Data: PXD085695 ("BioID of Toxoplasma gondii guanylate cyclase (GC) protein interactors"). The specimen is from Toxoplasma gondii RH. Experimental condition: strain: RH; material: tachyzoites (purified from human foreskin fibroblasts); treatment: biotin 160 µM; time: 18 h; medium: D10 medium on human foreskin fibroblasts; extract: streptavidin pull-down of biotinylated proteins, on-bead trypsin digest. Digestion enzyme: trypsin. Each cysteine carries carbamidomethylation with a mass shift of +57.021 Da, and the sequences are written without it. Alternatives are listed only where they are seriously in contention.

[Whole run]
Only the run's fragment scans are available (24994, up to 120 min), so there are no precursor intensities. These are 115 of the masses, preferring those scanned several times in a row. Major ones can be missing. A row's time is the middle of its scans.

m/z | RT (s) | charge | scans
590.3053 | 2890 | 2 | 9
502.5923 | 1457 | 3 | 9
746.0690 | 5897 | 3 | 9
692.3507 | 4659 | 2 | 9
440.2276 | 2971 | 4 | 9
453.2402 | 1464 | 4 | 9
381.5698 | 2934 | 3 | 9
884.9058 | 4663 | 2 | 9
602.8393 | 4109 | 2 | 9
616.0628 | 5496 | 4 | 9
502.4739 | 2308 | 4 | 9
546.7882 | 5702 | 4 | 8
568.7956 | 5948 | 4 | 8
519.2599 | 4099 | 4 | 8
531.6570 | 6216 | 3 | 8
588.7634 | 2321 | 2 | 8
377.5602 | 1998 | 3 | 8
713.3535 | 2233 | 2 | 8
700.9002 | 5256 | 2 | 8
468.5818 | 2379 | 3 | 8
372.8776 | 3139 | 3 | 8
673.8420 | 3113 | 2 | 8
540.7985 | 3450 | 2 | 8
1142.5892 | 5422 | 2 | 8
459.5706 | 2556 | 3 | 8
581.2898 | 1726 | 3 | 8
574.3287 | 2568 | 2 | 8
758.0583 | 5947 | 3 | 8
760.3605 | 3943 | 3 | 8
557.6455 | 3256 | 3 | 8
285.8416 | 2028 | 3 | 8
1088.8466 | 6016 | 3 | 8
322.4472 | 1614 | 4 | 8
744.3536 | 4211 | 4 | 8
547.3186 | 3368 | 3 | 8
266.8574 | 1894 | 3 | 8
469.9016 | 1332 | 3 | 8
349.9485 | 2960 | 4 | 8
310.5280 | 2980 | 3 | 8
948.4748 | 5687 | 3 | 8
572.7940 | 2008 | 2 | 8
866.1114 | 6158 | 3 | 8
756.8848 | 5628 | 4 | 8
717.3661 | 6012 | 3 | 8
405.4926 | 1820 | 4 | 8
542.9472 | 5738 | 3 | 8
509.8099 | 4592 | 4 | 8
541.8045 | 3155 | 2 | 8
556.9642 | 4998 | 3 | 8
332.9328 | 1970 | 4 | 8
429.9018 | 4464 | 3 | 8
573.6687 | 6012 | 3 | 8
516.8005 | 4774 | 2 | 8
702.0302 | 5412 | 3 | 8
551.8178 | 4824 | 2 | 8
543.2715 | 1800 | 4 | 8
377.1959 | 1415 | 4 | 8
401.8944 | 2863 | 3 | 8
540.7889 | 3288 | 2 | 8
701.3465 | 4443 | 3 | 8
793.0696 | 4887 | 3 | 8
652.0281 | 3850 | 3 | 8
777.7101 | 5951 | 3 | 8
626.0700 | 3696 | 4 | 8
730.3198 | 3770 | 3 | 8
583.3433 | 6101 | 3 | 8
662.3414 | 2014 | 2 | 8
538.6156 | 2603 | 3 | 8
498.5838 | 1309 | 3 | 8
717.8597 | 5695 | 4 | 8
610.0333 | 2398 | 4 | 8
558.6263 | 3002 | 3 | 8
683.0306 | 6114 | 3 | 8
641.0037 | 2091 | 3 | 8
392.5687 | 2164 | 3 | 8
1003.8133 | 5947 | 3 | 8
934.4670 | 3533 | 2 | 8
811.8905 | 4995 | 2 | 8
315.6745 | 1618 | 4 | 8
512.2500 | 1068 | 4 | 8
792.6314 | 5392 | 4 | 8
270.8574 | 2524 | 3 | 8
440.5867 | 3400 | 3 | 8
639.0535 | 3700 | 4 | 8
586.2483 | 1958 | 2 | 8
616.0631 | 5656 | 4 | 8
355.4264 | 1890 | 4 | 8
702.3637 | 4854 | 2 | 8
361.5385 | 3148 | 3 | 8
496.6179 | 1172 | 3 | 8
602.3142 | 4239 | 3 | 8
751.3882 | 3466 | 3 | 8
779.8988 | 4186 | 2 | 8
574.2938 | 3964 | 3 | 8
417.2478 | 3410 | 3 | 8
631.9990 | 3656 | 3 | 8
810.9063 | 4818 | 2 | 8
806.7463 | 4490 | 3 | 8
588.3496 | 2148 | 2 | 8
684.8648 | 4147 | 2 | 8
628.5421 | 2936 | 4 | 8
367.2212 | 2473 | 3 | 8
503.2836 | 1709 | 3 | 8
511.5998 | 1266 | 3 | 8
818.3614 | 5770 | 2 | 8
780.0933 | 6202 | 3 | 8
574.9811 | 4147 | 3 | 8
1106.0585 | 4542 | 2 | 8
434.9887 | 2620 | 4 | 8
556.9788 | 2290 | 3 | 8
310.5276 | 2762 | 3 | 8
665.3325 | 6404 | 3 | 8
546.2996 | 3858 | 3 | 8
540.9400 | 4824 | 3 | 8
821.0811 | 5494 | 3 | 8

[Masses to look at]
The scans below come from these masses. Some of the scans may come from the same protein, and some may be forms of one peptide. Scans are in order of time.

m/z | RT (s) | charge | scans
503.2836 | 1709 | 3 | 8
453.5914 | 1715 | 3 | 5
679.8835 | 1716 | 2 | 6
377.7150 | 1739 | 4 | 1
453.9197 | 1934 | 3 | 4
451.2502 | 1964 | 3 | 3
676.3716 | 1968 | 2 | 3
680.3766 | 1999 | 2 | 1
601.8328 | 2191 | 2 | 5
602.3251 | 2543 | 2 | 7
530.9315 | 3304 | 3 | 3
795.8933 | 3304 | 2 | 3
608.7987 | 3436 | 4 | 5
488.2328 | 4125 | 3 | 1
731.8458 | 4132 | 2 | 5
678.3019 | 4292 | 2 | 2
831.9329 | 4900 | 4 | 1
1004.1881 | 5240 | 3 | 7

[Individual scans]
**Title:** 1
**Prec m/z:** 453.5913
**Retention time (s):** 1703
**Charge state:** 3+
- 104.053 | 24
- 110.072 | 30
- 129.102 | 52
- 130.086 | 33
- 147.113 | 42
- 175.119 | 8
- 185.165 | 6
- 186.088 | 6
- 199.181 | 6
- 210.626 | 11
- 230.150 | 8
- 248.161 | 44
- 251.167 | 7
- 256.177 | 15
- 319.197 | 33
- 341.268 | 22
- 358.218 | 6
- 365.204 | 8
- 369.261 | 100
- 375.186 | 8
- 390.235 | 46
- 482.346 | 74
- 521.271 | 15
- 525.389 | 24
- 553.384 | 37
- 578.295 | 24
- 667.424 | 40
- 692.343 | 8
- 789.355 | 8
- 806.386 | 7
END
Suggested sequence: RVLIANNGMAATK
How sure: 99%
Next best: n/a
From: Acetyl-CoA carboxylase ACC1 (TGRH88_000360, A0A7J6KFZ0)
Annotated peaks: {"104.053": "M immonium", "129.102": "y1-H2O", "130.086": "y1-NH3", "147.113": "y1", "186.088": "internal AN", "230.150": "y2-H2O", "248.161": "y2", "256.177": "b2", "319.197": "y3", "341.268": "a3", "369.261": "b3", "390.235": "y4", "482.346": "b4", "521.271": "y5", "525.389": "a5", "553.384": "b5", "578.295": "y6", "667.424": "b6", "692.343": "y7", "789.355": "y8-NH3", "806.386": "y8"}

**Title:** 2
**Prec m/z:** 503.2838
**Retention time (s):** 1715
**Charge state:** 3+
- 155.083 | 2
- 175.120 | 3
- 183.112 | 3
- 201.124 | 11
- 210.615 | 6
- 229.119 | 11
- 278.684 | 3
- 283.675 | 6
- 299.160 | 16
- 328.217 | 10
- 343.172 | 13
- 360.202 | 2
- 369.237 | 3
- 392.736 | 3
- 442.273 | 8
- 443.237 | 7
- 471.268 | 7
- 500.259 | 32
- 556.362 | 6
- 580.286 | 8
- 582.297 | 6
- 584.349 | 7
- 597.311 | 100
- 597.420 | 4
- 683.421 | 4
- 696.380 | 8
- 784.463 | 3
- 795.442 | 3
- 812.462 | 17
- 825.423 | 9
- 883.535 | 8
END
Suggested sequence: RADKIVEVPGGPNR
How sure: 99%
Next best: n/a
From: Acetyl-CoA carboxylase ACC1 (TGRH88_000360, A0A7J6KFZ0)
Annotated peaks: {"155.083": "internal PG", "175.120": "y1", "201.124": "internal VE-CO", "229.119": "internal VE", "283.675": "b5-H2O++", "299.160": "y6++", "343.172": "b3", "443.237": "y4", "471.268": "b4", "500.259": "y5", "556.362": "a5", "580.286": "y6-NH3", "584.349": "b5", "597.311": "y6", "683.421": "b6", "696.380": "y7", "784.463": "a7", "795.442": "b7-NH3", "812.462": "b7", "825.423": "y8"}

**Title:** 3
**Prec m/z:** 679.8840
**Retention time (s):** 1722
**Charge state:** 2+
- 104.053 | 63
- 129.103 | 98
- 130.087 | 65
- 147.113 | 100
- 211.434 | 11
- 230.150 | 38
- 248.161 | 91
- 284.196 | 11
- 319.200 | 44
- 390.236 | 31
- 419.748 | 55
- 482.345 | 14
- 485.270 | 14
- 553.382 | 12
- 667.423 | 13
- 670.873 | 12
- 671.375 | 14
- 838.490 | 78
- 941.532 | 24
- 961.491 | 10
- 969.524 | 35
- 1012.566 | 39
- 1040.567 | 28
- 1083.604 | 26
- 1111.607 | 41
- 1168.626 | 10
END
Same neutral mass as scan 1, in a different charge state and at about the same time. The peaks in common include that scan's b4, b5, b6, y1, y2, y3 and y4.
Suggested sequence: RVLIANNGMAATK
How sure: 99%
Next best: n/a
From: Acetyl-CoA carboxylase ACC1 (TGRH88_000360, A0A7J6KFZ0)
Annotated peaks: {"104.053": "M immonium", "129.103": "y1-H2O", "130.087": "y1-NH3", "147.113": "y1", "230.150": "y2-H2O", "248.161": "y2", "319.200": "y3", "390.236": "y4", "419.748": "b8++", "482.345": "b4", "485.270": "b9++", "553.382": "b5", "667.423": "b6", "670.873": "prec-H2O++", "671.375": "prec-NH3++", "838.490": "b8", "941.532": "a9", "969.524": "b9", "1040.567": "b10", "1083.604": "a11", "1111.607": "b11"}

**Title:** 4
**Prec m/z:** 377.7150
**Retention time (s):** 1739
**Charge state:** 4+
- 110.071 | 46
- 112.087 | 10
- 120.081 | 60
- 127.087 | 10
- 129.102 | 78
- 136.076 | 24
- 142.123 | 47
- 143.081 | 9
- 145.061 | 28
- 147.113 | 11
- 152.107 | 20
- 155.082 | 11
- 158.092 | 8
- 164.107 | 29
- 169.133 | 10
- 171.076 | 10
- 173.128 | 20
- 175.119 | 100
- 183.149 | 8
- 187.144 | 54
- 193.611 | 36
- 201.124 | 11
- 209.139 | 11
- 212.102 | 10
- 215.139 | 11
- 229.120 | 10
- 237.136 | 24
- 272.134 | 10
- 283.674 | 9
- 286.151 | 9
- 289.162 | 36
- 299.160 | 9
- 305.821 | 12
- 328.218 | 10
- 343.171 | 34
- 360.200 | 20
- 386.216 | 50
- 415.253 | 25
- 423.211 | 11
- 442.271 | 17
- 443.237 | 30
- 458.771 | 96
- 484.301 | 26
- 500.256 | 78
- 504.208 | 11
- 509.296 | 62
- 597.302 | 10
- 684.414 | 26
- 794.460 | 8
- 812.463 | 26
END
Same neutral mass as scan 2, at another charge and at about the same time. Shared peaks include that scan's b3, b7, y1, y4, y5, y6 and y6++.
Suggested sequence: RADKIVEVPGGPNR
How sure: 99%
Next best: n/a
From: Acetyl-CoA carboxylase ACC1 (TGRH88_000360, A0A7J6KFZ0)
Annotated peaks: {"112.087": "R-NH3 immonium", "158.092": "y1-NH3", "175.119": "y1", "193.611": "y3++", "212.102": "internal PGG", "272.134": "y2-NH3", "283.674": "b5-H2O++", "289.162": "y2", "299.160": "y6++", "343.171": "b3", "386.216": "y3", "443.237": "y4", "500.256": "y5", "597.302": "y6", "794.460": "b7-H2O", "812.463": "b7"}

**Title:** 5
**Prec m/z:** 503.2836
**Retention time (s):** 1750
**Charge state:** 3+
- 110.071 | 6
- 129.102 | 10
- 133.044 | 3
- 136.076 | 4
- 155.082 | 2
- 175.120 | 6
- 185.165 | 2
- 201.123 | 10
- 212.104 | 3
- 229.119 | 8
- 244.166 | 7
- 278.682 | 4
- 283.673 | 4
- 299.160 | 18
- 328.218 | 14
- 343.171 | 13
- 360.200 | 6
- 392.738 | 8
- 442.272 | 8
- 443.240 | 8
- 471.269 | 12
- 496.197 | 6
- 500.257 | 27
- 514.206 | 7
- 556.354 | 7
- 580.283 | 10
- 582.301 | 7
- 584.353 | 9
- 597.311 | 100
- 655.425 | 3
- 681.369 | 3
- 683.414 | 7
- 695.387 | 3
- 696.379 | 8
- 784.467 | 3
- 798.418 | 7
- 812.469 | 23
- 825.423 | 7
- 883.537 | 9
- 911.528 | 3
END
Same precursor as scan 2. The peaks in common include scan 2's b7, y1, y4, y5, y6, y6++, y7 and y8.
Suggested sequence: RADKIVEVPGGPNR
How sure: 99%
Next best: n/a
From: Acetyl-CoA carboxylase ACC1 (TGRH88_000360, A0A7J6KFZ0)
Annotated peaks: {"155.082": "internal PG", "175.120": "y1", "201.123": "internal VE-CO", "212.104": "internal PN", "229.119": "internal VE", "283.673": "b5-H2O++", "299.160": "y6++", "343.171": "b3", "443.240": "y4", "471.269": "b4", "500.257": "y5", "580.283": "y6-NH3", "584.353": "b5", "597.311": "y6", "655.425": "a6", "683.414": "b6", "696.379": "y7", "784.467": "a7", "812.469": "b7", "825.423": "y8", "883.537": "a8", "911.528": "b8"}

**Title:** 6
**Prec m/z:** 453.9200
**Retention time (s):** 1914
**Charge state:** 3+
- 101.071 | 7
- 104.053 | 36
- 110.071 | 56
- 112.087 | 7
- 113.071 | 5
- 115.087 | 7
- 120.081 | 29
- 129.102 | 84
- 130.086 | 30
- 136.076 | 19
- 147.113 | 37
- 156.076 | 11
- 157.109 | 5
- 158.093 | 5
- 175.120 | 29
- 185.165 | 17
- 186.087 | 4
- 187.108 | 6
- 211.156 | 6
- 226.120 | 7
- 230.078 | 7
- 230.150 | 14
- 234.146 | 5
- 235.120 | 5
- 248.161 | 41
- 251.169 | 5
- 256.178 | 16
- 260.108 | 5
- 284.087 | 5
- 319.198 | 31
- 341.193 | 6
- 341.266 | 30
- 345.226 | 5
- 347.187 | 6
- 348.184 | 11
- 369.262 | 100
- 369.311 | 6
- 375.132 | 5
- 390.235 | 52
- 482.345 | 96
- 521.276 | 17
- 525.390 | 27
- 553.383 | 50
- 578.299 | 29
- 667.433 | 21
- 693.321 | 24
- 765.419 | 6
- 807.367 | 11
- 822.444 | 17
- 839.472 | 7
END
Compared with scan 3, this peptide measures about 0.98 Da heavier. The peaks in common include scan 3's b4, b5, b6, y1, y2, y3 and y4. Shifted by that mass: that scan's b8 to 839.472.
Suggested sequence: RVLIANN[+0.9840]GMAATK
How sure: 99%
Next best: n/a
From: Acetyl-CoA carboxylase ACC1 (TGRH88_000360, A0A7J6KFZ0)
Annotated peaks: {"104.053": "M immonium", "112.087": "R-NH3 immonium", "129.102": "y1-H2O", "130.086": "y1-NH3", "147.113": "y1", "158.093": "internal AN-CO", "186.087": "internal AN", "187.108": "y4-NH3++", "230.078": "internal NN[+0.9840]", "230.150": "y2-H2O", "248.161": "y2", "256.178": "b2", "260.108": "internal GMA", "319.198": "y3", "341.266": "a3", "369.262": "b3", "375.132": "internal N[+0.9840]GMA", "390.235": "y4", "482.345": "b4", "521.276": "y5", "525.390": "a5", "553.383": "b5", "578.299": "y6", "667.433": "b6", "693.321": "y7", "807.367": "y8", "822.444": "b8-NH3", "839.472": "b8"}

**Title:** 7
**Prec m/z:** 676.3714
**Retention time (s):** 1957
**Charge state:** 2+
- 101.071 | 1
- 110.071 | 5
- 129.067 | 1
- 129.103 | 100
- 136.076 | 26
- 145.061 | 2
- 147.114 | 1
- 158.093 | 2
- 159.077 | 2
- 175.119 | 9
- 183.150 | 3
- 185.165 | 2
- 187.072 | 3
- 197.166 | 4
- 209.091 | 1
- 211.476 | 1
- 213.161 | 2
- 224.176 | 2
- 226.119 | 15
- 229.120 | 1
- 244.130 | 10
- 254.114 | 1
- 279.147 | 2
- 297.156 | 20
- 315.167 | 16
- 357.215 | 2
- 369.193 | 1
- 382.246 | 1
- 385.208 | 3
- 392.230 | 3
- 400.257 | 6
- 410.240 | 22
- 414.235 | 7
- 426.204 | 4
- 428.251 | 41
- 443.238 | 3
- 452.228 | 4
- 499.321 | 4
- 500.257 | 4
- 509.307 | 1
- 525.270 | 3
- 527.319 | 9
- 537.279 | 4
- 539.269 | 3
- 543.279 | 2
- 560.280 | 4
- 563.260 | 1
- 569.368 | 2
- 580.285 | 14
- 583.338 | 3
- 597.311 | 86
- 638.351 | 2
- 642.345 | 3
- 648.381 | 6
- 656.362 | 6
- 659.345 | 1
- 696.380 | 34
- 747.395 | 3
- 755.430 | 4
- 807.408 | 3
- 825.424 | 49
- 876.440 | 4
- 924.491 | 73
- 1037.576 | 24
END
Compared with scan 5, this peptide measures about 156.10 Da lighter. Recurring here: that scan's y1, y4, y5, y6, y7 and y8. Moved by the same mass: scan 5's b3 to 187.072 (b2 here), b4 to 315.167 (b3 here), b5 to 428.251 (b4 here), b6 to 527.319 (b5 here), b7 to 656.362 (b6 here).
Suggested sequence: ADKIVEVPGGPNR
How sure: 99%
Next best: n/a
From: Acetyl-CoA carboxylase ACC1 (TGRH88_000360, A0A7J6KFZ0)
Annotated peaks: {"158.093": "y1-NH3", "159.077": "a2", "175.119": "y1", "185.165": "internal IV-CO", "187.072": "b2", "213.161": "internal IV", "229.120": "internal VE", "244.130": "internal DK", "297.156": "b3-H2O", "315.167": "b3", "357.215": "internal DKI", "369.193": "y3-NH3", "400.257": "a4", "410.240": "b4-H2O", "428.251": "b4", "443.238": "y4", "499.321": "a5", "500.257": "y5", "509.307": "b5-H2O", "527.319": "b5", "580.285": "y6-NH3", "583.338": "y11++", "597.311": "y6", "638.351": "b6-H2O", "656.362": "b6", "696.380": "y7", "755.430": "b7", "807.408": "y8-H2O", "825.424": "y8", "924.491": "y9", "1037.576": "y10"}

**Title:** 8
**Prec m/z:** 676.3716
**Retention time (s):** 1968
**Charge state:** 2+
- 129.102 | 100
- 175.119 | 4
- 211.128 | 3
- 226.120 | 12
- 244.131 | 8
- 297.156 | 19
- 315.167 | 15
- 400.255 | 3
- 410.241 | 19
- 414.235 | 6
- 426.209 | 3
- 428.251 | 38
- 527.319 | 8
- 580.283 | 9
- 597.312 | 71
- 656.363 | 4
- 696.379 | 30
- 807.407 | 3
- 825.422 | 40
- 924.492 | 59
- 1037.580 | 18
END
Same precursor as scan 7 and at about the same time. Recurring here: that scan's b5, b6, y1, y6, y7, y8, y9 and y10.
Suggested sequence: ADKIVEVPGGPNR
How sure: 99%
Next best: n/a
From: Acetyl-CoA carboxylase ACC1 (TGRH88_000360, A0A7J6KFZ0)
Annotated peaks: {"175.119": "y1", "244.131": "internal DK", "297.156": "b3-H2O", "315.167": "b3", "400.255": "a4", "410.241": "b4-H2O", "426.209": "y4-NH3", "428.251": "b4", "527.319": "b5", "580.283": "y6-NH3", "597.312": "y6", "656.363": "b6", "696.379": "y7", "807.407": "y8-H2O", "825.422": "y8", "924.492": "y9", "1037.580": "y10"}

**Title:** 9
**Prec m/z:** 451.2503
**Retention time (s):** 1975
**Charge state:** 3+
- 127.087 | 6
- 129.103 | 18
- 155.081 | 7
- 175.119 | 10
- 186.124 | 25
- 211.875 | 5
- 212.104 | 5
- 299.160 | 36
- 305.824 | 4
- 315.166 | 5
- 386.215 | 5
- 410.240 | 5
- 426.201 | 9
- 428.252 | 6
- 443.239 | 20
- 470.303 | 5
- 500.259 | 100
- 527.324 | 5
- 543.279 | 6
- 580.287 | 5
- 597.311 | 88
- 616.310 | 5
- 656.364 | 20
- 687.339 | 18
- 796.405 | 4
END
The same neutral mass as scan 8, at another charge and at about the same time. The peaks in common include scan 8's b3, b4, b5, b6, y1 and y6.
Suggested sequence: ADKIVEVPGGPNR
How sure: 99%
Next best: n/a
From: Acetyl-CoA carboxylase ACC1 (TGRH88_000360, A0A7J6KFZ0)
Annotated peaks: {"127.087": "internal PG-CO", "155.081": "internal PG", "175.119": "y1", "212.104": "internal PN", "299.160": "y6++", "315.166": "b3", "386.215": "y3", "410.240": "b4-H2O", "428.252": "b4", "443.239": "y4", "500.259": "y5", "527.324": "b5", "580.287": "y6-NH3", "597.311": "y6", "656.364": "b6"}

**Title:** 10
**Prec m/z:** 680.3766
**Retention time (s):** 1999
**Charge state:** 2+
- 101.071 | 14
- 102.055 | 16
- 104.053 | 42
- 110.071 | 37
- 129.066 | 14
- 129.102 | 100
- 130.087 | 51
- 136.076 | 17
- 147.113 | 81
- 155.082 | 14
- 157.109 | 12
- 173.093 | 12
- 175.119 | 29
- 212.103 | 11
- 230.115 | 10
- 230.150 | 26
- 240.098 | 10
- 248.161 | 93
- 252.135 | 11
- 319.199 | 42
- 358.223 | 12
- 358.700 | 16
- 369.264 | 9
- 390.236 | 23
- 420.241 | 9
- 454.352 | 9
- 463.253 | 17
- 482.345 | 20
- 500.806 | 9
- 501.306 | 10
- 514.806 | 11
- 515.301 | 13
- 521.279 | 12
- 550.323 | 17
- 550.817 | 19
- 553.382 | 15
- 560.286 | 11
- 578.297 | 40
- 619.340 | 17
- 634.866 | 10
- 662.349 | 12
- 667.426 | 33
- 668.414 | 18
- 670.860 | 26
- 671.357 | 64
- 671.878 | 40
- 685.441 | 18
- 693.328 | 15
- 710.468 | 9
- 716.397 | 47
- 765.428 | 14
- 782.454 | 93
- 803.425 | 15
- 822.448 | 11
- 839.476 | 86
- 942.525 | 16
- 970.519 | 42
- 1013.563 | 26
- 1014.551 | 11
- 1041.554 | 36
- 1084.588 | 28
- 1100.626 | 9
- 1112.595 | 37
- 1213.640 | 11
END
Same neutral mass as scan 6, in a different charge state. Recurring here: that scan's b8, y1, y2, y3, y4, y5, y6 and y7.
Suggested sequence: RVLIANN[+0.9840]GMAATK
How sure: 99%
Next best: n/a
From: Acetyl-CoA carboxylase ACC1 (TGRH88_000360, A0A7J6KFZ0)
Annotated peaks: {"104.053": "M immonium", "129.102": "y1-H2O", "130.087": "y1-NH3", "147.113": "y1", "155.082": "internal AT-H2O", "173.093": "internal AT", "230.150": "y2-H2O", "248.161": "y2", "319.199": "y3", "369.264": "b3", "390.236": "y4", "420.241": "b8++", "454.352": "a4", "482.345": "b4", "521.279": "y5", "553.382": "b5", "560.286": "y6-H2O", "578.297": "y6", "667.426": "b6", "693.328": "y7", "765.428": "b7-NH3", "782.454": "b7", "822.448": "b8-NH3", "839.476": "b8", "942.525": "a9", "970.519": "b9", "1013.563": "a10", "1041.554": "b10", "1112.595": "b11", "1213.640": "b12"}

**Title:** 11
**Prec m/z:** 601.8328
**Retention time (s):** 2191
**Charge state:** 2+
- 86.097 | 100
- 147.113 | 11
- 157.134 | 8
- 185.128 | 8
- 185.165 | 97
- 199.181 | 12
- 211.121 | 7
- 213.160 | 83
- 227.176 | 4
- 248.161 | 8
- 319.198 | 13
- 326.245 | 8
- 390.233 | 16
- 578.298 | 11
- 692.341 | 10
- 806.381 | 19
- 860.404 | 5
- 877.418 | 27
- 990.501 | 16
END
Relative to scan 1, the neutral mass is about 156.10 Da lighter. Shared peaks include that scan's y1, y2, y3, y4, y6, y7 and y8. Moved by the same mass: scan 1's b3 to 213.160 (b2 here), b4 to 326.245 (b3 here).
Suggested sequence: VLIANNGMAATK
How sure: 99%
Next best: n/a
From: Acetyl-CoA carboxylase ACC1 (TGRH88_000360, A0A7J6KFZ0)
Annotated peaks: {"86.097": "L/I immonium", "147.113": "y1", "157.134": "internal IA-CO", "185.128": "internal IA", "185.165": "a2", "199.181": "internal LI-CO", "213.160": "b2", "227.176": "internal LI", "248.161": "y2", "319.198": "y3", "326.245": "b3", "390.233": "y4", "578.298": "y6", "692.341": "y7", "806.381": "y8", "877.418": "y9", "990.501": "y10"}

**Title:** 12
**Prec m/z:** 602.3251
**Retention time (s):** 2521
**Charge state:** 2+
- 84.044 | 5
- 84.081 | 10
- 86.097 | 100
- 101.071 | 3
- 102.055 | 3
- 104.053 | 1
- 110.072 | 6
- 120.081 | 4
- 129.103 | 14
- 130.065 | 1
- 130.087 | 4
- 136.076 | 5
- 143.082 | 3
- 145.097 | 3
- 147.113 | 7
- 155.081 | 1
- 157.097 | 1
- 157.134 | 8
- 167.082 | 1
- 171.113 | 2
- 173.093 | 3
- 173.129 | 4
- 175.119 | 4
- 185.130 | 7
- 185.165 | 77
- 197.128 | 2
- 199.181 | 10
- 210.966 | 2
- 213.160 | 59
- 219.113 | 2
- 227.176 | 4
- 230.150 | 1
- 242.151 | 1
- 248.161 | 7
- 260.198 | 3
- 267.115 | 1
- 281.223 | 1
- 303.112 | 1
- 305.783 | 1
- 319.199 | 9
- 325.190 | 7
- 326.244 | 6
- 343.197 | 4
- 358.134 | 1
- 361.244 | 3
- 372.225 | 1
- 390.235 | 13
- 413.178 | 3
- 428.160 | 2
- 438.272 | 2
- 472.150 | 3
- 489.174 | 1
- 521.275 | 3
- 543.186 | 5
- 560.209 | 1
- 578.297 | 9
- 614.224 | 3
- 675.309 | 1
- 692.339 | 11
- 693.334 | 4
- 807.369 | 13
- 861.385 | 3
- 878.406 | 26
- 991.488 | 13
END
Relative to scan 11, the neutral mass is about 0.98 Da heavier. Shared peaks include scan 11's b2, b3, y1, y2, y3, y4 and y6. Moved by the same mass: that scan's y8 to 807.369, y9 to 878.406, y10 to 991.488.
Suggested sequence: VLIANN[+0.9840]GMAATK
How sure: 60%
Next best: VLIAN[+0.9840]NGMAATK (35%)
These differ only in where the modification sits.
From: Acetyl-CoA carboxylase ACC1 (TGRH88_000360, A0A7J6KFZ0)
Annotated peaks under the best match: {"84.081": "K-NH3 immonium", "86.097": "L/I immonium", "104.053": "M immonium", "129.103": "y1-H2O", "130.087": "y1-NH3", "143.082": "internal AA", "145.097": "internal AT-CO", "147.113": "y1", "155.081": "internal AT-H2O", "157.134": "internal IA-CO", "173.093": "internal AT", "185.130": "internal IA", "185.165": "a2", "199.181": "internal LI-CO", "213.160": "b2", "227.176": "internal LI", "230.150": "y2-H2O", "248.161": "y2", "319.199": "y3", "326.244": "b3", "358.134": "internal ANN[+0.9840]G", "372.225": "y4-H2O", "390.235": "y4", "521.275": "y5", "578.297": "y6", "675.309": "y7-H2O", "807.369": "y8", "861.385": "y9-NH3", "878.406": "y9", "991.488": "y10"}

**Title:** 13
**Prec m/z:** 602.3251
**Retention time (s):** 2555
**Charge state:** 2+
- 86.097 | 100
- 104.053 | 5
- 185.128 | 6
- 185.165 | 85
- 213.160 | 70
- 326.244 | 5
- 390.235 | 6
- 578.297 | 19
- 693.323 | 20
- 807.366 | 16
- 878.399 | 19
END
Relative to scan 11, this peptide measures about 0.98 Da heavier. The peaks in common include that scan's b2, b3, y4 and y6. Moved by the same mass: scan 11's y7 to 693.323, y8 to 807.366, y9 to 878.399.
Suggested sequence: VLIANN[+0.9840]GMAATK
How sure: 98%
Next best: n/a
From: Acetyl-CoA carboxylase ACC1 (TGRH88_000360, A0A7J6KFZ0)
Annotated peaks: {"86.097": "L/I immonium", "104.053": "M immonium", "185.128": "internal IA", "185.165": "a2", "213.160": "b2", "326.244": "b3", "390.235": "y4", "578.297": "y6", "693.323": "y7", "807.366": "y8", "878.399": "y9"}

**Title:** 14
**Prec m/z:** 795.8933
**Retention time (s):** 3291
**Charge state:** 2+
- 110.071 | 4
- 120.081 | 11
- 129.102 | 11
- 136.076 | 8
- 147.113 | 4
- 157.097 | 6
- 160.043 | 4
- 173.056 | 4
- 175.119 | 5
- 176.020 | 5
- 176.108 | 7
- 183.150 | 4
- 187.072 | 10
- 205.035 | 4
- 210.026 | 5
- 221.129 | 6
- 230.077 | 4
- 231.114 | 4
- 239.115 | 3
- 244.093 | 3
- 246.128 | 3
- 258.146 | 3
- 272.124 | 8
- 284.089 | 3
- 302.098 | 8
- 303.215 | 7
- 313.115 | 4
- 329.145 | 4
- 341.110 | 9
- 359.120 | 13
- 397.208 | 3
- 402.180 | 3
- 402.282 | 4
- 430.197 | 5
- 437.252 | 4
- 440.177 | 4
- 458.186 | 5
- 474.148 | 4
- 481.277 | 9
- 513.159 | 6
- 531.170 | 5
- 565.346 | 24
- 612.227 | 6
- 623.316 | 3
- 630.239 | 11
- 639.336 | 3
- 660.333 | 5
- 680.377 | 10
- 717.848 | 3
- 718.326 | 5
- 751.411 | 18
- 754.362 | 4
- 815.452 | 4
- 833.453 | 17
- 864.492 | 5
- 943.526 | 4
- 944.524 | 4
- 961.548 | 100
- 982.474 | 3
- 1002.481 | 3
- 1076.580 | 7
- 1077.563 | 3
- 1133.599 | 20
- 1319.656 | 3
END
Suggested sequence: VGDGEGDPLADYVRK
How sure: 99%
Next best: n/a
From: Acetyl-CoA carboxylase ACC1 (TGRH88_000360, A0A7J6KFZ0)
Annotated peaks: {"129.102": "a2", "136.076": "Y immonium", "147.113": "y1", "157.097": "b2", "173.056": "internal GD", "187.072": "internal GE", "230.077": "internal GDG", "244.093": "internal GEG", "272.124": "b3", "284.089": "internal DGE-H2O", "302.098": "internal DGE", "303.215": "y2", "329.145": "b4", "359.120": "internal GDGE", "397.208": "internal DPLA", "402.282": "y3", "430.197": "a5", "440.177": "b5-H2O", "458.186": "b5", "481.277": "y8++", "565.346": "y4", "612.227": "b7-H2O", "623.316": "y11-NH3++", "630.239": "b7", "660.333": "y12++", "680.377": "y5", "717.848": "y13++", "751.411": "y6", "864.492": "y7", "943.526": "y8-H2O", "944.524": "y8-NH3", "961.548": "y8", "1076.580": "y9", "1133.599": "y10", "1319.656": "y12"}

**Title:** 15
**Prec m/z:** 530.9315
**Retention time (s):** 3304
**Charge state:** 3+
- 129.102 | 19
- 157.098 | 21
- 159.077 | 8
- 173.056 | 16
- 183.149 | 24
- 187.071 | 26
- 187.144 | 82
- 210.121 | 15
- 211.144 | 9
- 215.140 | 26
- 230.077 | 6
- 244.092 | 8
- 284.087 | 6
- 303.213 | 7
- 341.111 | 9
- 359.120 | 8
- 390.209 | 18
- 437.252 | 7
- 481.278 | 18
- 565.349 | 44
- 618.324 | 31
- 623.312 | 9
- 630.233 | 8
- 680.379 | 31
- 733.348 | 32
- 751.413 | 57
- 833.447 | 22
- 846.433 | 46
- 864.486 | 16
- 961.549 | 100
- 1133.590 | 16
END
Same neutral mass as scan 14, at another charge and at about the same time. The peaks in common include that scan's y2, y4, y5, y6, y7, y8, y8++ and y10.
Suggested sequence: VGDGEGDPLADYVRK
How sure: 99%
Next best: n/a
From: Acetyl-CoA carboxylase ACC1 (TGRH88_000360, A0A7J6KFZ0)
Annotated peaks: {"129.102": "a2", "157.098": "b2", "159.077": "internal GE-CO", "173.056": "internal GD", "183.149": "internal PL-CO", "187.071": "internal GE", "211.144": "internal PL", "230.077": "internal GDG", "244.092": "internal GEG", "303.213": "y2", "359.120": "internal GDGE", "481.278": "y8++", "565.349": "y4", "623.312": "y11-NH3++", "630.233": "b7", "680.379": "y5", "751.413": "y6", "864.486": "y7", "961.549": "y8", "1133.590": "y10"}
Further peaks fit a co-eluting peptide: TLLDIDNTR (2+, m/z 530.79): b2 215.140, y3 390.209, y5 618.324, y6 733.348, y7 846.433

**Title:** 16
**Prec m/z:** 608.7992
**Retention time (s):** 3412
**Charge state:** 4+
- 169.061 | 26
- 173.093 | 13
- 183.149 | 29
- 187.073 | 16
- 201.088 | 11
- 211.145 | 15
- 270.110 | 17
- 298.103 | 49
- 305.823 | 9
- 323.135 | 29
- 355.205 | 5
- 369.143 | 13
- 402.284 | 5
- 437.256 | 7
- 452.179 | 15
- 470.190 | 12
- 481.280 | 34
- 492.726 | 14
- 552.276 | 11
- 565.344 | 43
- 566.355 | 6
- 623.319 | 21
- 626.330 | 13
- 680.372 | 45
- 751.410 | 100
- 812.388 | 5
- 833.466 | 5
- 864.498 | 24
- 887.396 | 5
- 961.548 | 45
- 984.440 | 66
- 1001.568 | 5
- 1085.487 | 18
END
Against scan 15, this peptide measures about 841.40 Da heavier. The peaks in common include scan 15's y4, y5, y6, y7, y8 and y8++.
Suggested sequence: EGEATPTRVGDGEGDPLADYVRK
How sure: 90%
Next best: n/a
From: Acetyl-CoA carboxylase ACC1 (TGRH88_000360, A0A7J6KFZ0)
Annotated peaks: {"169.061": "b2-H2O", "173.093": "internal AT", "183.149": "internal PL-CO", "187.073": "b2", "201.088": "internal EA", "211.145": "internal PL", "270.110": "internal GDP", "298.103": "b3-H2O", "369.143": "b4-H2O", "402.284": "y3", "470.190": "b5-H2O", "481.280": "y8++", "565.344": "y4", "623.319": "y11-NH3++", "626.330": "internal PTRVGD", "680.372": "y5", "751.410": "y6", "864.498": "y7", "961.548": "y8"}

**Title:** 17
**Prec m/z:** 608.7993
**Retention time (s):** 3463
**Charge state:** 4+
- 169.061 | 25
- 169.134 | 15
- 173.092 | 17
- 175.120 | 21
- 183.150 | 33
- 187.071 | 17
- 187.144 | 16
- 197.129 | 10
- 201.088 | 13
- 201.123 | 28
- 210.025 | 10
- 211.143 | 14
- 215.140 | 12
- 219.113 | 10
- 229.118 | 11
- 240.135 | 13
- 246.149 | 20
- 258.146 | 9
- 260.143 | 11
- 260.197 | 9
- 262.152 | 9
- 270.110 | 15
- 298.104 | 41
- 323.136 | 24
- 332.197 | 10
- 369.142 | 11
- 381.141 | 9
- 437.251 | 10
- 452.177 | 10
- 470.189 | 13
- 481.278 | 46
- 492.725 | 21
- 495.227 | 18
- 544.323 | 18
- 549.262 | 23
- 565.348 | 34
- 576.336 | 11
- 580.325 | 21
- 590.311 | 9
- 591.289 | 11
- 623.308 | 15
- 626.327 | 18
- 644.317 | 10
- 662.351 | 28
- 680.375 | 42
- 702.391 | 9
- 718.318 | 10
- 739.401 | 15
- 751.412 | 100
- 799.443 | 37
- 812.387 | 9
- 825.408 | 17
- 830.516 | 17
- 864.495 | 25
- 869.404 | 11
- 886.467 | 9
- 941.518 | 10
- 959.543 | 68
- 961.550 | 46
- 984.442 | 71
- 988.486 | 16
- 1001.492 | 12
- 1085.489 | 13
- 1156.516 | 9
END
The same precursor as scan 16. The peaks in common include that scan's b2, y4, y5, y6, y7, y8 and y8++.
Suggested sequence: EGEATPTRVGDGEGDPLADYVRK
How sure: 90%
Next best: n/a
From: Acetyl-CoA carboxylase ACC1 (TGRH88_000360, A0A7J6KFZ0)
Annotated peaks: {"169.061": "b2-H2O", "187.071": "b2", "270.110": "internal GDP", "298.104": "b3-H2O", "369.142": "b4-H2O", "470.189": "b5-H2O", "481.278": "y8++", "565.348": "y4", "623.308": "y11-NH3++", "626.327": "internal PTRVGD", "680.375": "y5", "751.412": "y6", "864.495": "y7", "961.550": "y8"}

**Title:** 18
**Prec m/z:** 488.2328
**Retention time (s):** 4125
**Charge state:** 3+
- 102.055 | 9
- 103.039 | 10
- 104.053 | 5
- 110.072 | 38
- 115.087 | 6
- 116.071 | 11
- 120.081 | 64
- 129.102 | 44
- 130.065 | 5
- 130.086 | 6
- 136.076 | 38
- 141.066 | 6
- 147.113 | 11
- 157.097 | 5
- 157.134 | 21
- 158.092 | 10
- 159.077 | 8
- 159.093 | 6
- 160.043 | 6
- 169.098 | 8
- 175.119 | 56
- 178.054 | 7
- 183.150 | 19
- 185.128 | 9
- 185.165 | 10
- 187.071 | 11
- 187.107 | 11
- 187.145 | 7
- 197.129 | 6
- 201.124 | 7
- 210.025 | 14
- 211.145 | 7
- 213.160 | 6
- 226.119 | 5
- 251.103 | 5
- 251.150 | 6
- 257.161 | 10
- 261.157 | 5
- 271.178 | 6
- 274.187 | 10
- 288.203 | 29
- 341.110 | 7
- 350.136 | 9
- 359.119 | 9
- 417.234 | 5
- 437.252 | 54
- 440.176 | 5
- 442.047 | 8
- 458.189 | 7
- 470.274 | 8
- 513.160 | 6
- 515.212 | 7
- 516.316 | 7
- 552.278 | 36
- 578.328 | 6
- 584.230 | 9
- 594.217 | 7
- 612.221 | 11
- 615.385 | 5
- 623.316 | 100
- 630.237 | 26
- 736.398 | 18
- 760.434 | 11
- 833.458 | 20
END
Relative to scan 14, the neutral mass is about 128.10 Da lighter. Recurring here: that scan's b2, b5 and b7. Shifted by that mass: scan 14's y2 to 175.119 (y1 here), y3 to 274.187 (y2 here), y4 to 437.252 (y3 here), y5 to 552.278 (y4 here), y6 to 623.316 (y5 here).
Suggested sequence: VGDGEGDPLADYVR
How sure: 99%
Next best: n/a
From: Acetyl-CoA carboxylase ACC1 (TGRH88_000360, A0A7J6KFZ0)
Annotated peaks: {"102.055": "E immonium", "129.102": "a2", "136.076": "Y immonium", "157.097": "b2", "157.134": "internal LA-CO", "158.092": "y1-NH3", "159.077": "internal GE-CO", "175.119": "y1", "183.150": "internal PL-CO", "185.128": "internal LA", "187.071": "internal GE", "211.145": "internal PL", "257.161": "y2-NH3", "274.187": "y2", "350.136": "internal ADY", "359.119": "internal GDGE", "417.234": "y7++", "437.252": "y3", "440.176": "b5-H2O", "458.189": "b5", "515.212": "b6", "552.278": "y4", "623.316": "y5", "630.237": "b7", "736.398": "y6", "833.458": "y7"}

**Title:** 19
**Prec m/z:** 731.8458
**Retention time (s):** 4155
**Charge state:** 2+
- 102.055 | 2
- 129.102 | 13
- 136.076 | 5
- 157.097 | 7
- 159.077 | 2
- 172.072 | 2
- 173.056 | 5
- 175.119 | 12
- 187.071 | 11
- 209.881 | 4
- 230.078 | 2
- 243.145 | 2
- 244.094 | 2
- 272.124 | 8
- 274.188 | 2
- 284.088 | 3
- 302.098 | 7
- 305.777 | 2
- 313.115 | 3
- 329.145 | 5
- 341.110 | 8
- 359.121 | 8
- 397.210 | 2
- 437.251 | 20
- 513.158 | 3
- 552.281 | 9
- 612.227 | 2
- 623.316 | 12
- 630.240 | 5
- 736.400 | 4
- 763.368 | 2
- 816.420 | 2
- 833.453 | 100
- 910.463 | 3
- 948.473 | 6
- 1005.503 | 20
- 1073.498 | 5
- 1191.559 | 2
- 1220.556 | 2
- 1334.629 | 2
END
The same neutral mass as scan 18, at another charge. The peaks in common include that scan's b7, y1, y2, y3, y4, y5, y6 and y7.
Suggested sequence: VGDGEGDPLADYVR
How sure: 99%
Next best: n/a
From: Acetyl-CoA carboxylase ACC1 (TGRH88_000360, A0A7J6KFZ0)
Annotated peaks: {"102.055": "E immonium", "129.102": "a2", "136.076": "Y immonium", "157.097": "b2", "159.077": "internal GE-CO", "173.056": "internal GD", "175.119": "y1", "187.071": "internal GE", "230.078": "internal GDG", "244.094": "internal GEG", "272.124": "b3", "274.188": "y2", "284.088": "internal DGE-H2O", "302.098": "internal DGE", "329.145": "b4", "359.121": "internal GDGE", "397.210": "internal DPLA", "437.251": "y3", "552.281": "y4", "612.227": "b7-H2O", "623.316": "y5", "630.240": "b7", "736.400": "y6", "816.420": "y7-NH3", "833.453": "y7", "948.473": "y8", "1005.503": "y9", "1191.559": "y11"}

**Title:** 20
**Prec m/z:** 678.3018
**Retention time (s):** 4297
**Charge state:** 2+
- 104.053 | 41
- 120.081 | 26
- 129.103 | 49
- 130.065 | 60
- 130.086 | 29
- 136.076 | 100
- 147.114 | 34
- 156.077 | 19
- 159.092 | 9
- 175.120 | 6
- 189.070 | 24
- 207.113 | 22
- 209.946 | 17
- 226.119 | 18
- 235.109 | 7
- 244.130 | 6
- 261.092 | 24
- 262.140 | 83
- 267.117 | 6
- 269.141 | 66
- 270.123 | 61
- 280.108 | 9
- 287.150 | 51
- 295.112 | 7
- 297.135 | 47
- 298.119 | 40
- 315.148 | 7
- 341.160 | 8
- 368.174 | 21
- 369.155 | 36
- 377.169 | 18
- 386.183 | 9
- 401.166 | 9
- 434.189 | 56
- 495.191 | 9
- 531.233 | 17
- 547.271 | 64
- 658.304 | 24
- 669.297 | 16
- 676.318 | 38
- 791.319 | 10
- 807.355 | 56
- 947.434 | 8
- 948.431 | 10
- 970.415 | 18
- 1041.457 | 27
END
Suggested sequence: QWAYMELGDDK
How sure: 99%
Next best: n/a
From: Acetyl-CoA carboxylase ACC1 (TGRH88_000360, A0A7J6KFZ0)
Annotated peaks: {"104.053": "M immonium", "129.103": "y1-H2O", "130.086": "y1-NH3", "136.076": "Y immonium", "147.114": "y1", "159.092": "W immonium", "207.113": "internal AY-CO", "235.109": "internal AY", "244.130": "y2-H2O", "261.092": "internal ME", "262.140": "y2", "267.117": "internal YM-CO", "287.150": "a2", "295.112": "internal YM", "297.135": "b2-H2O", "298.119": "b2-NH3", "315.148": "b2", "368.174": "b3-H2O", "369.155": "b3-NH3", "377.169": "y3", "386.183": "b3", "401.166": "internal LGDD", "434.189": "y4", "495.191": "internal AYME", "531.233": "b4-H2O", "547.271": "y5", "658.304": "y6-H2O", "669.297": "prec-H2O++", "676.318": "y6", "791.319": "b6-H2O", "807.355": "y7", "970.415": "y8", "1041.457": "y9"}

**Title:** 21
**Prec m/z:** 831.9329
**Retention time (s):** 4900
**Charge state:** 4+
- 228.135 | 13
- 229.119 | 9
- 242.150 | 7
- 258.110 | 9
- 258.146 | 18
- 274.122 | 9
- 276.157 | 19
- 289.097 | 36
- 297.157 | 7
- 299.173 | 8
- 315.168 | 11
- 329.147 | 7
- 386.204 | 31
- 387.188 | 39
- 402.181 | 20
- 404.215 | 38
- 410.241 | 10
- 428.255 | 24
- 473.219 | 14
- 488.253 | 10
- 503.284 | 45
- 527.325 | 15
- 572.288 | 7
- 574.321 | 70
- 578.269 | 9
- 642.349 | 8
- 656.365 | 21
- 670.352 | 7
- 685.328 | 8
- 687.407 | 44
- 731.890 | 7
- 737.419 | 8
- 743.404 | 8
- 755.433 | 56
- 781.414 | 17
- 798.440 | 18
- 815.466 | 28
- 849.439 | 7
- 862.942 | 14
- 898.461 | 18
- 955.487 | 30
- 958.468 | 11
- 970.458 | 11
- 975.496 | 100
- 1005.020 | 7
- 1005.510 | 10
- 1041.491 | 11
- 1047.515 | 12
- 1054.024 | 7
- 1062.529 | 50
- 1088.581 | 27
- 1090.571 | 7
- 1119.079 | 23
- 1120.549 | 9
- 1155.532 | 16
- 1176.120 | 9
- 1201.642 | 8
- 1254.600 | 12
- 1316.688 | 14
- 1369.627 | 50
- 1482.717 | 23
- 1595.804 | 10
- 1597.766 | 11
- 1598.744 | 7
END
Compared with scan 9, this peptide measures about 1972.97 Da heavier. Shared peaks include scan 9's b3, b4, b5 and b6.
Suggested sequence: ADKIVEVPGGPNRNNYANVDLICQIAVQEK
How sure: 99%
Next best: n/a
From: Acetyl-CoA carboxylase ACC1 (TGRH88_000360, A0A7J6KFZ0)
Annotated peaks: {"228.135": "internal VQ", "229.119": "internal VE", "242.150": "internal QI", "258.110": "internal QE", "258.146": "y2-H2O", "274.122": "internal IC", "276.157": "y2", "289.097": "internal CQ", "297.157": "b3-H2O", "299.173": "internal AVQ", "315.168": "b3", "329.147": "internal NVD", "386.204": "y3-H2O", "387.188": "y3-NH3", "402.181": "internal ICQ", "404.215": "y3", "410.241": "b4-H2O", "428.255": "b4", "473.219": "internal CQIA", "488.253": "y8++", "503.284": "y4", "527.325": "b5", "574.321": "y5", "656.365": "b6", "670.352": "b19+++", "687.407": "y6", "737.419": "b7-H2O", "755.433": "b7", "781.414": "b15++", "798.440": "y7-NH3", "815.466": "y7", "862.942": "b16++", "898.461": "b17++", "955.487": "b18++", "958.468": "y8-NH3", "975.496": "y8", "1005.020": "b19++", "1054.024": "b20-NH3++", "1062.529": "b20++", "1088.581": "y9", "1119.079": "b21++", "1316.688": "y11"}

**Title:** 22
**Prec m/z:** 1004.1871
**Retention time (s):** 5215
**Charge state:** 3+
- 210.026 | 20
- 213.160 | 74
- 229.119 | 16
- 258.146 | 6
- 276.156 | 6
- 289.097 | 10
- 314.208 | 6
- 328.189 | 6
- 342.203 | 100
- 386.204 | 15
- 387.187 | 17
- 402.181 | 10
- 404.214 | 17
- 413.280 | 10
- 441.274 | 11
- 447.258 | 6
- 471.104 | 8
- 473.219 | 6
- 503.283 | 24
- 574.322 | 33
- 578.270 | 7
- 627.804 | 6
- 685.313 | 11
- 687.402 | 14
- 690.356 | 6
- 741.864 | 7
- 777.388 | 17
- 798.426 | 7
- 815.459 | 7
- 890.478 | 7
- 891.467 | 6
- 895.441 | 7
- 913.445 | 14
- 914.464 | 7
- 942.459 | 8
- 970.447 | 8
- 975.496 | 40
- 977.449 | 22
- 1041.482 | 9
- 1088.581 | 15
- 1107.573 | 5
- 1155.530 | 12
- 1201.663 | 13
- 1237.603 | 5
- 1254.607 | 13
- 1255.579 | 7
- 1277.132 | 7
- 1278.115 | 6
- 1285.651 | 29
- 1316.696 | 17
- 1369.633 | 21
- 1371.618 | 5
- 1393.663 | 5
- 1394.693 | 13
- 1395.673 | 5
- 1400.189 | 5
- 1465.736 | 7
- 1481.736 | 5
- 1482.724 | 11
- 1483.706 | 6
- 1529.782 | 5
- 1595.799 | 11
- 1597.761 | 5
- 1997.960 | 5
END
Relative to scan 21, this peptide measures about 314.16 Da lighter. Recurring here: that scan's y3, y4, y5, y6, y7, y8, y9 and y11. Shifted by that mass: that scan's b5 to 213.160 (b2 here), b6 to 342.203 (b3 here), b7 to 441.274 (b4 here).
Suggested sequence: IVEVPGGPNRNNYANVDLICQIAVQEK
How sure: 99%
Next best: n/a
From: Acetyl-CoA carboxylase ACC1 (TGRH88_000360, A0A7J6KFZ0)
Annotated peaks: {"213.160": "b2", "229.119": "internal VE", "258.146": "y2-H2O", "276.156": "y2", "289.097": "internal CQ", "314.208": "a3", "328.189": "internal VEV", "342.203": "b3", "386.204": "y3-H2O", "387.187": "y3-NH3", "402.181": "internal ICQ", "404.214": "y3", "413.280": "a4", "441.274": "b4", "473.219": "internal CQIA", "503.283": "y4", "574.322": "y5", "687.402": "y6", "798.426": "y7-NH3", "815.459": "y7", "975.496": "y8", "1088.581": "y9", "1201.663": "y10", "1277.132": "y23-NH3++", "1285.651": "y23++", "1316.696": "y11", "1481.736": "b14", "1529.782": "y13", "1595.799": "b15"}

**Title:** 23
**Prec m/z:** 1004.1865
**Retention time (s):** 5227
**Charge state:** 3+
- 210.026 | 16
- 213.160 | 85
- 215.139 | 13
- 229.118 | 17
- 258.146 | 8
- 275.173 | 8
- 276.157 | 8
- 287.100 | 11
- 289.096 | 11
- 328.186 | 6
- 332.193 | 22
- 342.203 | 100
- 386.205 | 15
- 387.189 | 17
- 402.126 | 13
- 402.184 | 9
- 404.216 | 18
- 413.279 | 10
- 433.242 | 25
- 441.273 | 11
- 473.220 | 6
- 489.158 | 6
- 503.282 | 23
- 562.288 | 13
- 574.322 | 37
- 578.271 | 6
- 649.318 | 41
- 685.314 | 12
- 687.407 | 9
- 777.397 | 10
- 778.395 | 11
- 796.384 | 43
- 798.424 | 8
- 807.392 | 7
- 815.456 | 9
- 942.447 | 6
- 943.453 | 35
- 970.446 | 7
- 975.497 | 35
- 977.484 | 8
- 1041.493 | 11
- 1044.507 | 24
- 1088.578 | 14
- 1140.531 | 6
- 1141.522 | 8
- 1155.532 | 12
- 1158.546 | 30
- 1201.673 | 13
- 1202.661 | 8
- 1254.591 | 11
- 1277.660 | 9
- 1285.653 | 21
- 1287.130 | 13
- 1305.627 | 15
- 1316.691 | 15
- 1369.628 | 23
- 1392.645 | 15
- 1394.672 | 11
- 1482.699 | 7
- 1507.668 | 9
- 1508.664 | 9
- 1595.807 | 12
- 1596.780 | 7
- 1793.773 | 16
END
The same precursor as scan 22 and at about the same time. The peaks in common include scan 22's y5, y6, y7, y8, y9, y10, y11 and y23++.
Suggested sequence: IVEVPGGPNRNNYANVDLICQIAVQEK
How sure: 99%
Next best: n/a
From: Acetyl-CoA carboxylase ACC1 (TGRH88_000360, A0A7J6KFZ0)
Annotated peaks: {"213.160": "b2", "229.118": "internal VE", "258.146": "y2-H2O", "276.157": "y2", "289.096": "internal CQ", "328.186": "internal VEV", "342.203": "b3", "386.205": "y3-H2O", "387.189": "y3-NH3", "402.184": "internal ICQ", "404.216": "y3", "413.279": "a4", "441.273": "b4", "473.220": "internal CQIA", "503.282": "y4", "574.322": "y5", "687.407": "y6", "815.456": "y7", "975.497": "y8", "1088.578": "y9", "1201.673": "y10", "1285.653": "y23++", "1316.691": "y11", "1595.807": "b15"}

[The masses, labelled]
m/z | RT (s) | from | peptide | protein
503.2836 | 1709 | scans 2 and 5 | RADKIVEVPGGPNR | Acetyl-CoA carboxylase ACC1 (A0A7J6KFZ0)
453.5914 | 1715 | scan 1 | RVLIANNGMAATK | Acetyl-CoA carboxylase ACC1 (A0A7J6KFZ0)
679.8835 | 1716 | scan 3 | RVLIANNGMAATK | Acetyl-CoA carboxylase ACC1 (A0A7J6KFZ0)
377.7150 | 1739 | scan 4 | RADKIVEVPGGPNR | Acetyl-CoA carboxylase ACC1 (A0A7J6KFZ0)
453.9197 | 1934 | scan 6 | RVLIANN[+0.9840]GMAATK | Acetyl-CoA carboxylase ACC1 (A0A7J6KFZ0)
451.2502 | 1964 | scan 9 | ADKIVEVPGGPNR | Acetyl-CoA carboxylase ACC1 (A0A7J6KFZ0)
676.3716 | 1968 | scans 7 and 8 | ADKIVEVPGGPNR | Acetyl-CoA carboxylase ACC1 (A0A7J6KFZ0)
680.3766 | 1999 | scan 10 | RVLIANN[+0.9840]GMAATK | Acetyl-CoA carboxylase ACC1 (A0A7J6KFZ0)
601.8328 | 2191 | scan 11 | VLIANNGMAATK | Acetyl-CoA carboxylase ACC1 (A0A7J6KFZ0)
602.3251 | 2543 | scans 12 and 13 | VLIANN[+0.9840]GMAATK | Acetyl-CoA carboxylase ACC1 (A0A7J6KFZ0)
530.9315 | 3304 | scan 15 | VGDGEGDPLADYVRK | Acetyl-CoA carboxylase ACC1 (A0A7J6KFZ0)
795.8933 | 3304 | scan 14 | VGDGEGDPLADYVRK | Acetyl-CoA carboxylase ACC1 (A0A7J6KFZ0)
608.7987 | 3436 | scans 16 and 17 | EGEATPTRVGDGEGDPLADYVRK | Acetyl-CoA carboxylase ACC1 (A0A7J6KFZ0)
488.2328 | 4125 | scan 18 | VGDGEGDPLADYVR | Acetyl-CoA carboxylase ACC1 (A0A7J6KFZ0)
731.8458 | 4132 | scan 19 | VGDGEGDPLADYVR | Acetyl-CoA carboxylase ACC1 (A0A7J6KFZ0)
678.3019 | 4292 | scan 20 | QWAYMELGDDK | Acetyl-CoA carboxylase ACC1 (A0A7J6KFZ0)
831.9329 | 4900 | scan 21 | ADKIVEVPGGPNRNNYANVDLICQIAVQEK | Acetyl-CoA carboxylase ACC1 (A0A7J6KFZ0)
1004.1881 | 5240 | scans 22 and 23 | IVEVPGGPNRNNYANVDLICQIAVQEK | Acetyl-CoA carboxylase ACC1 (A0A7J6KFZ0)

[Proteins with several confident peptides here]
- Scans 1, 2, 3, 4, 5, 6, 7, 8, 9, 10, 11, 12, 13, 14, 15, 16, 17, 18, 19, 20, 21, 22 and 23: 10 peptides of Acetyl-CoA carboxylase ACC1 (TGRH88_000360, A0A7J6KFZ0). These scans cover residues 297-319, 328-340, 347-357 and 379-409 of its 2600 residues.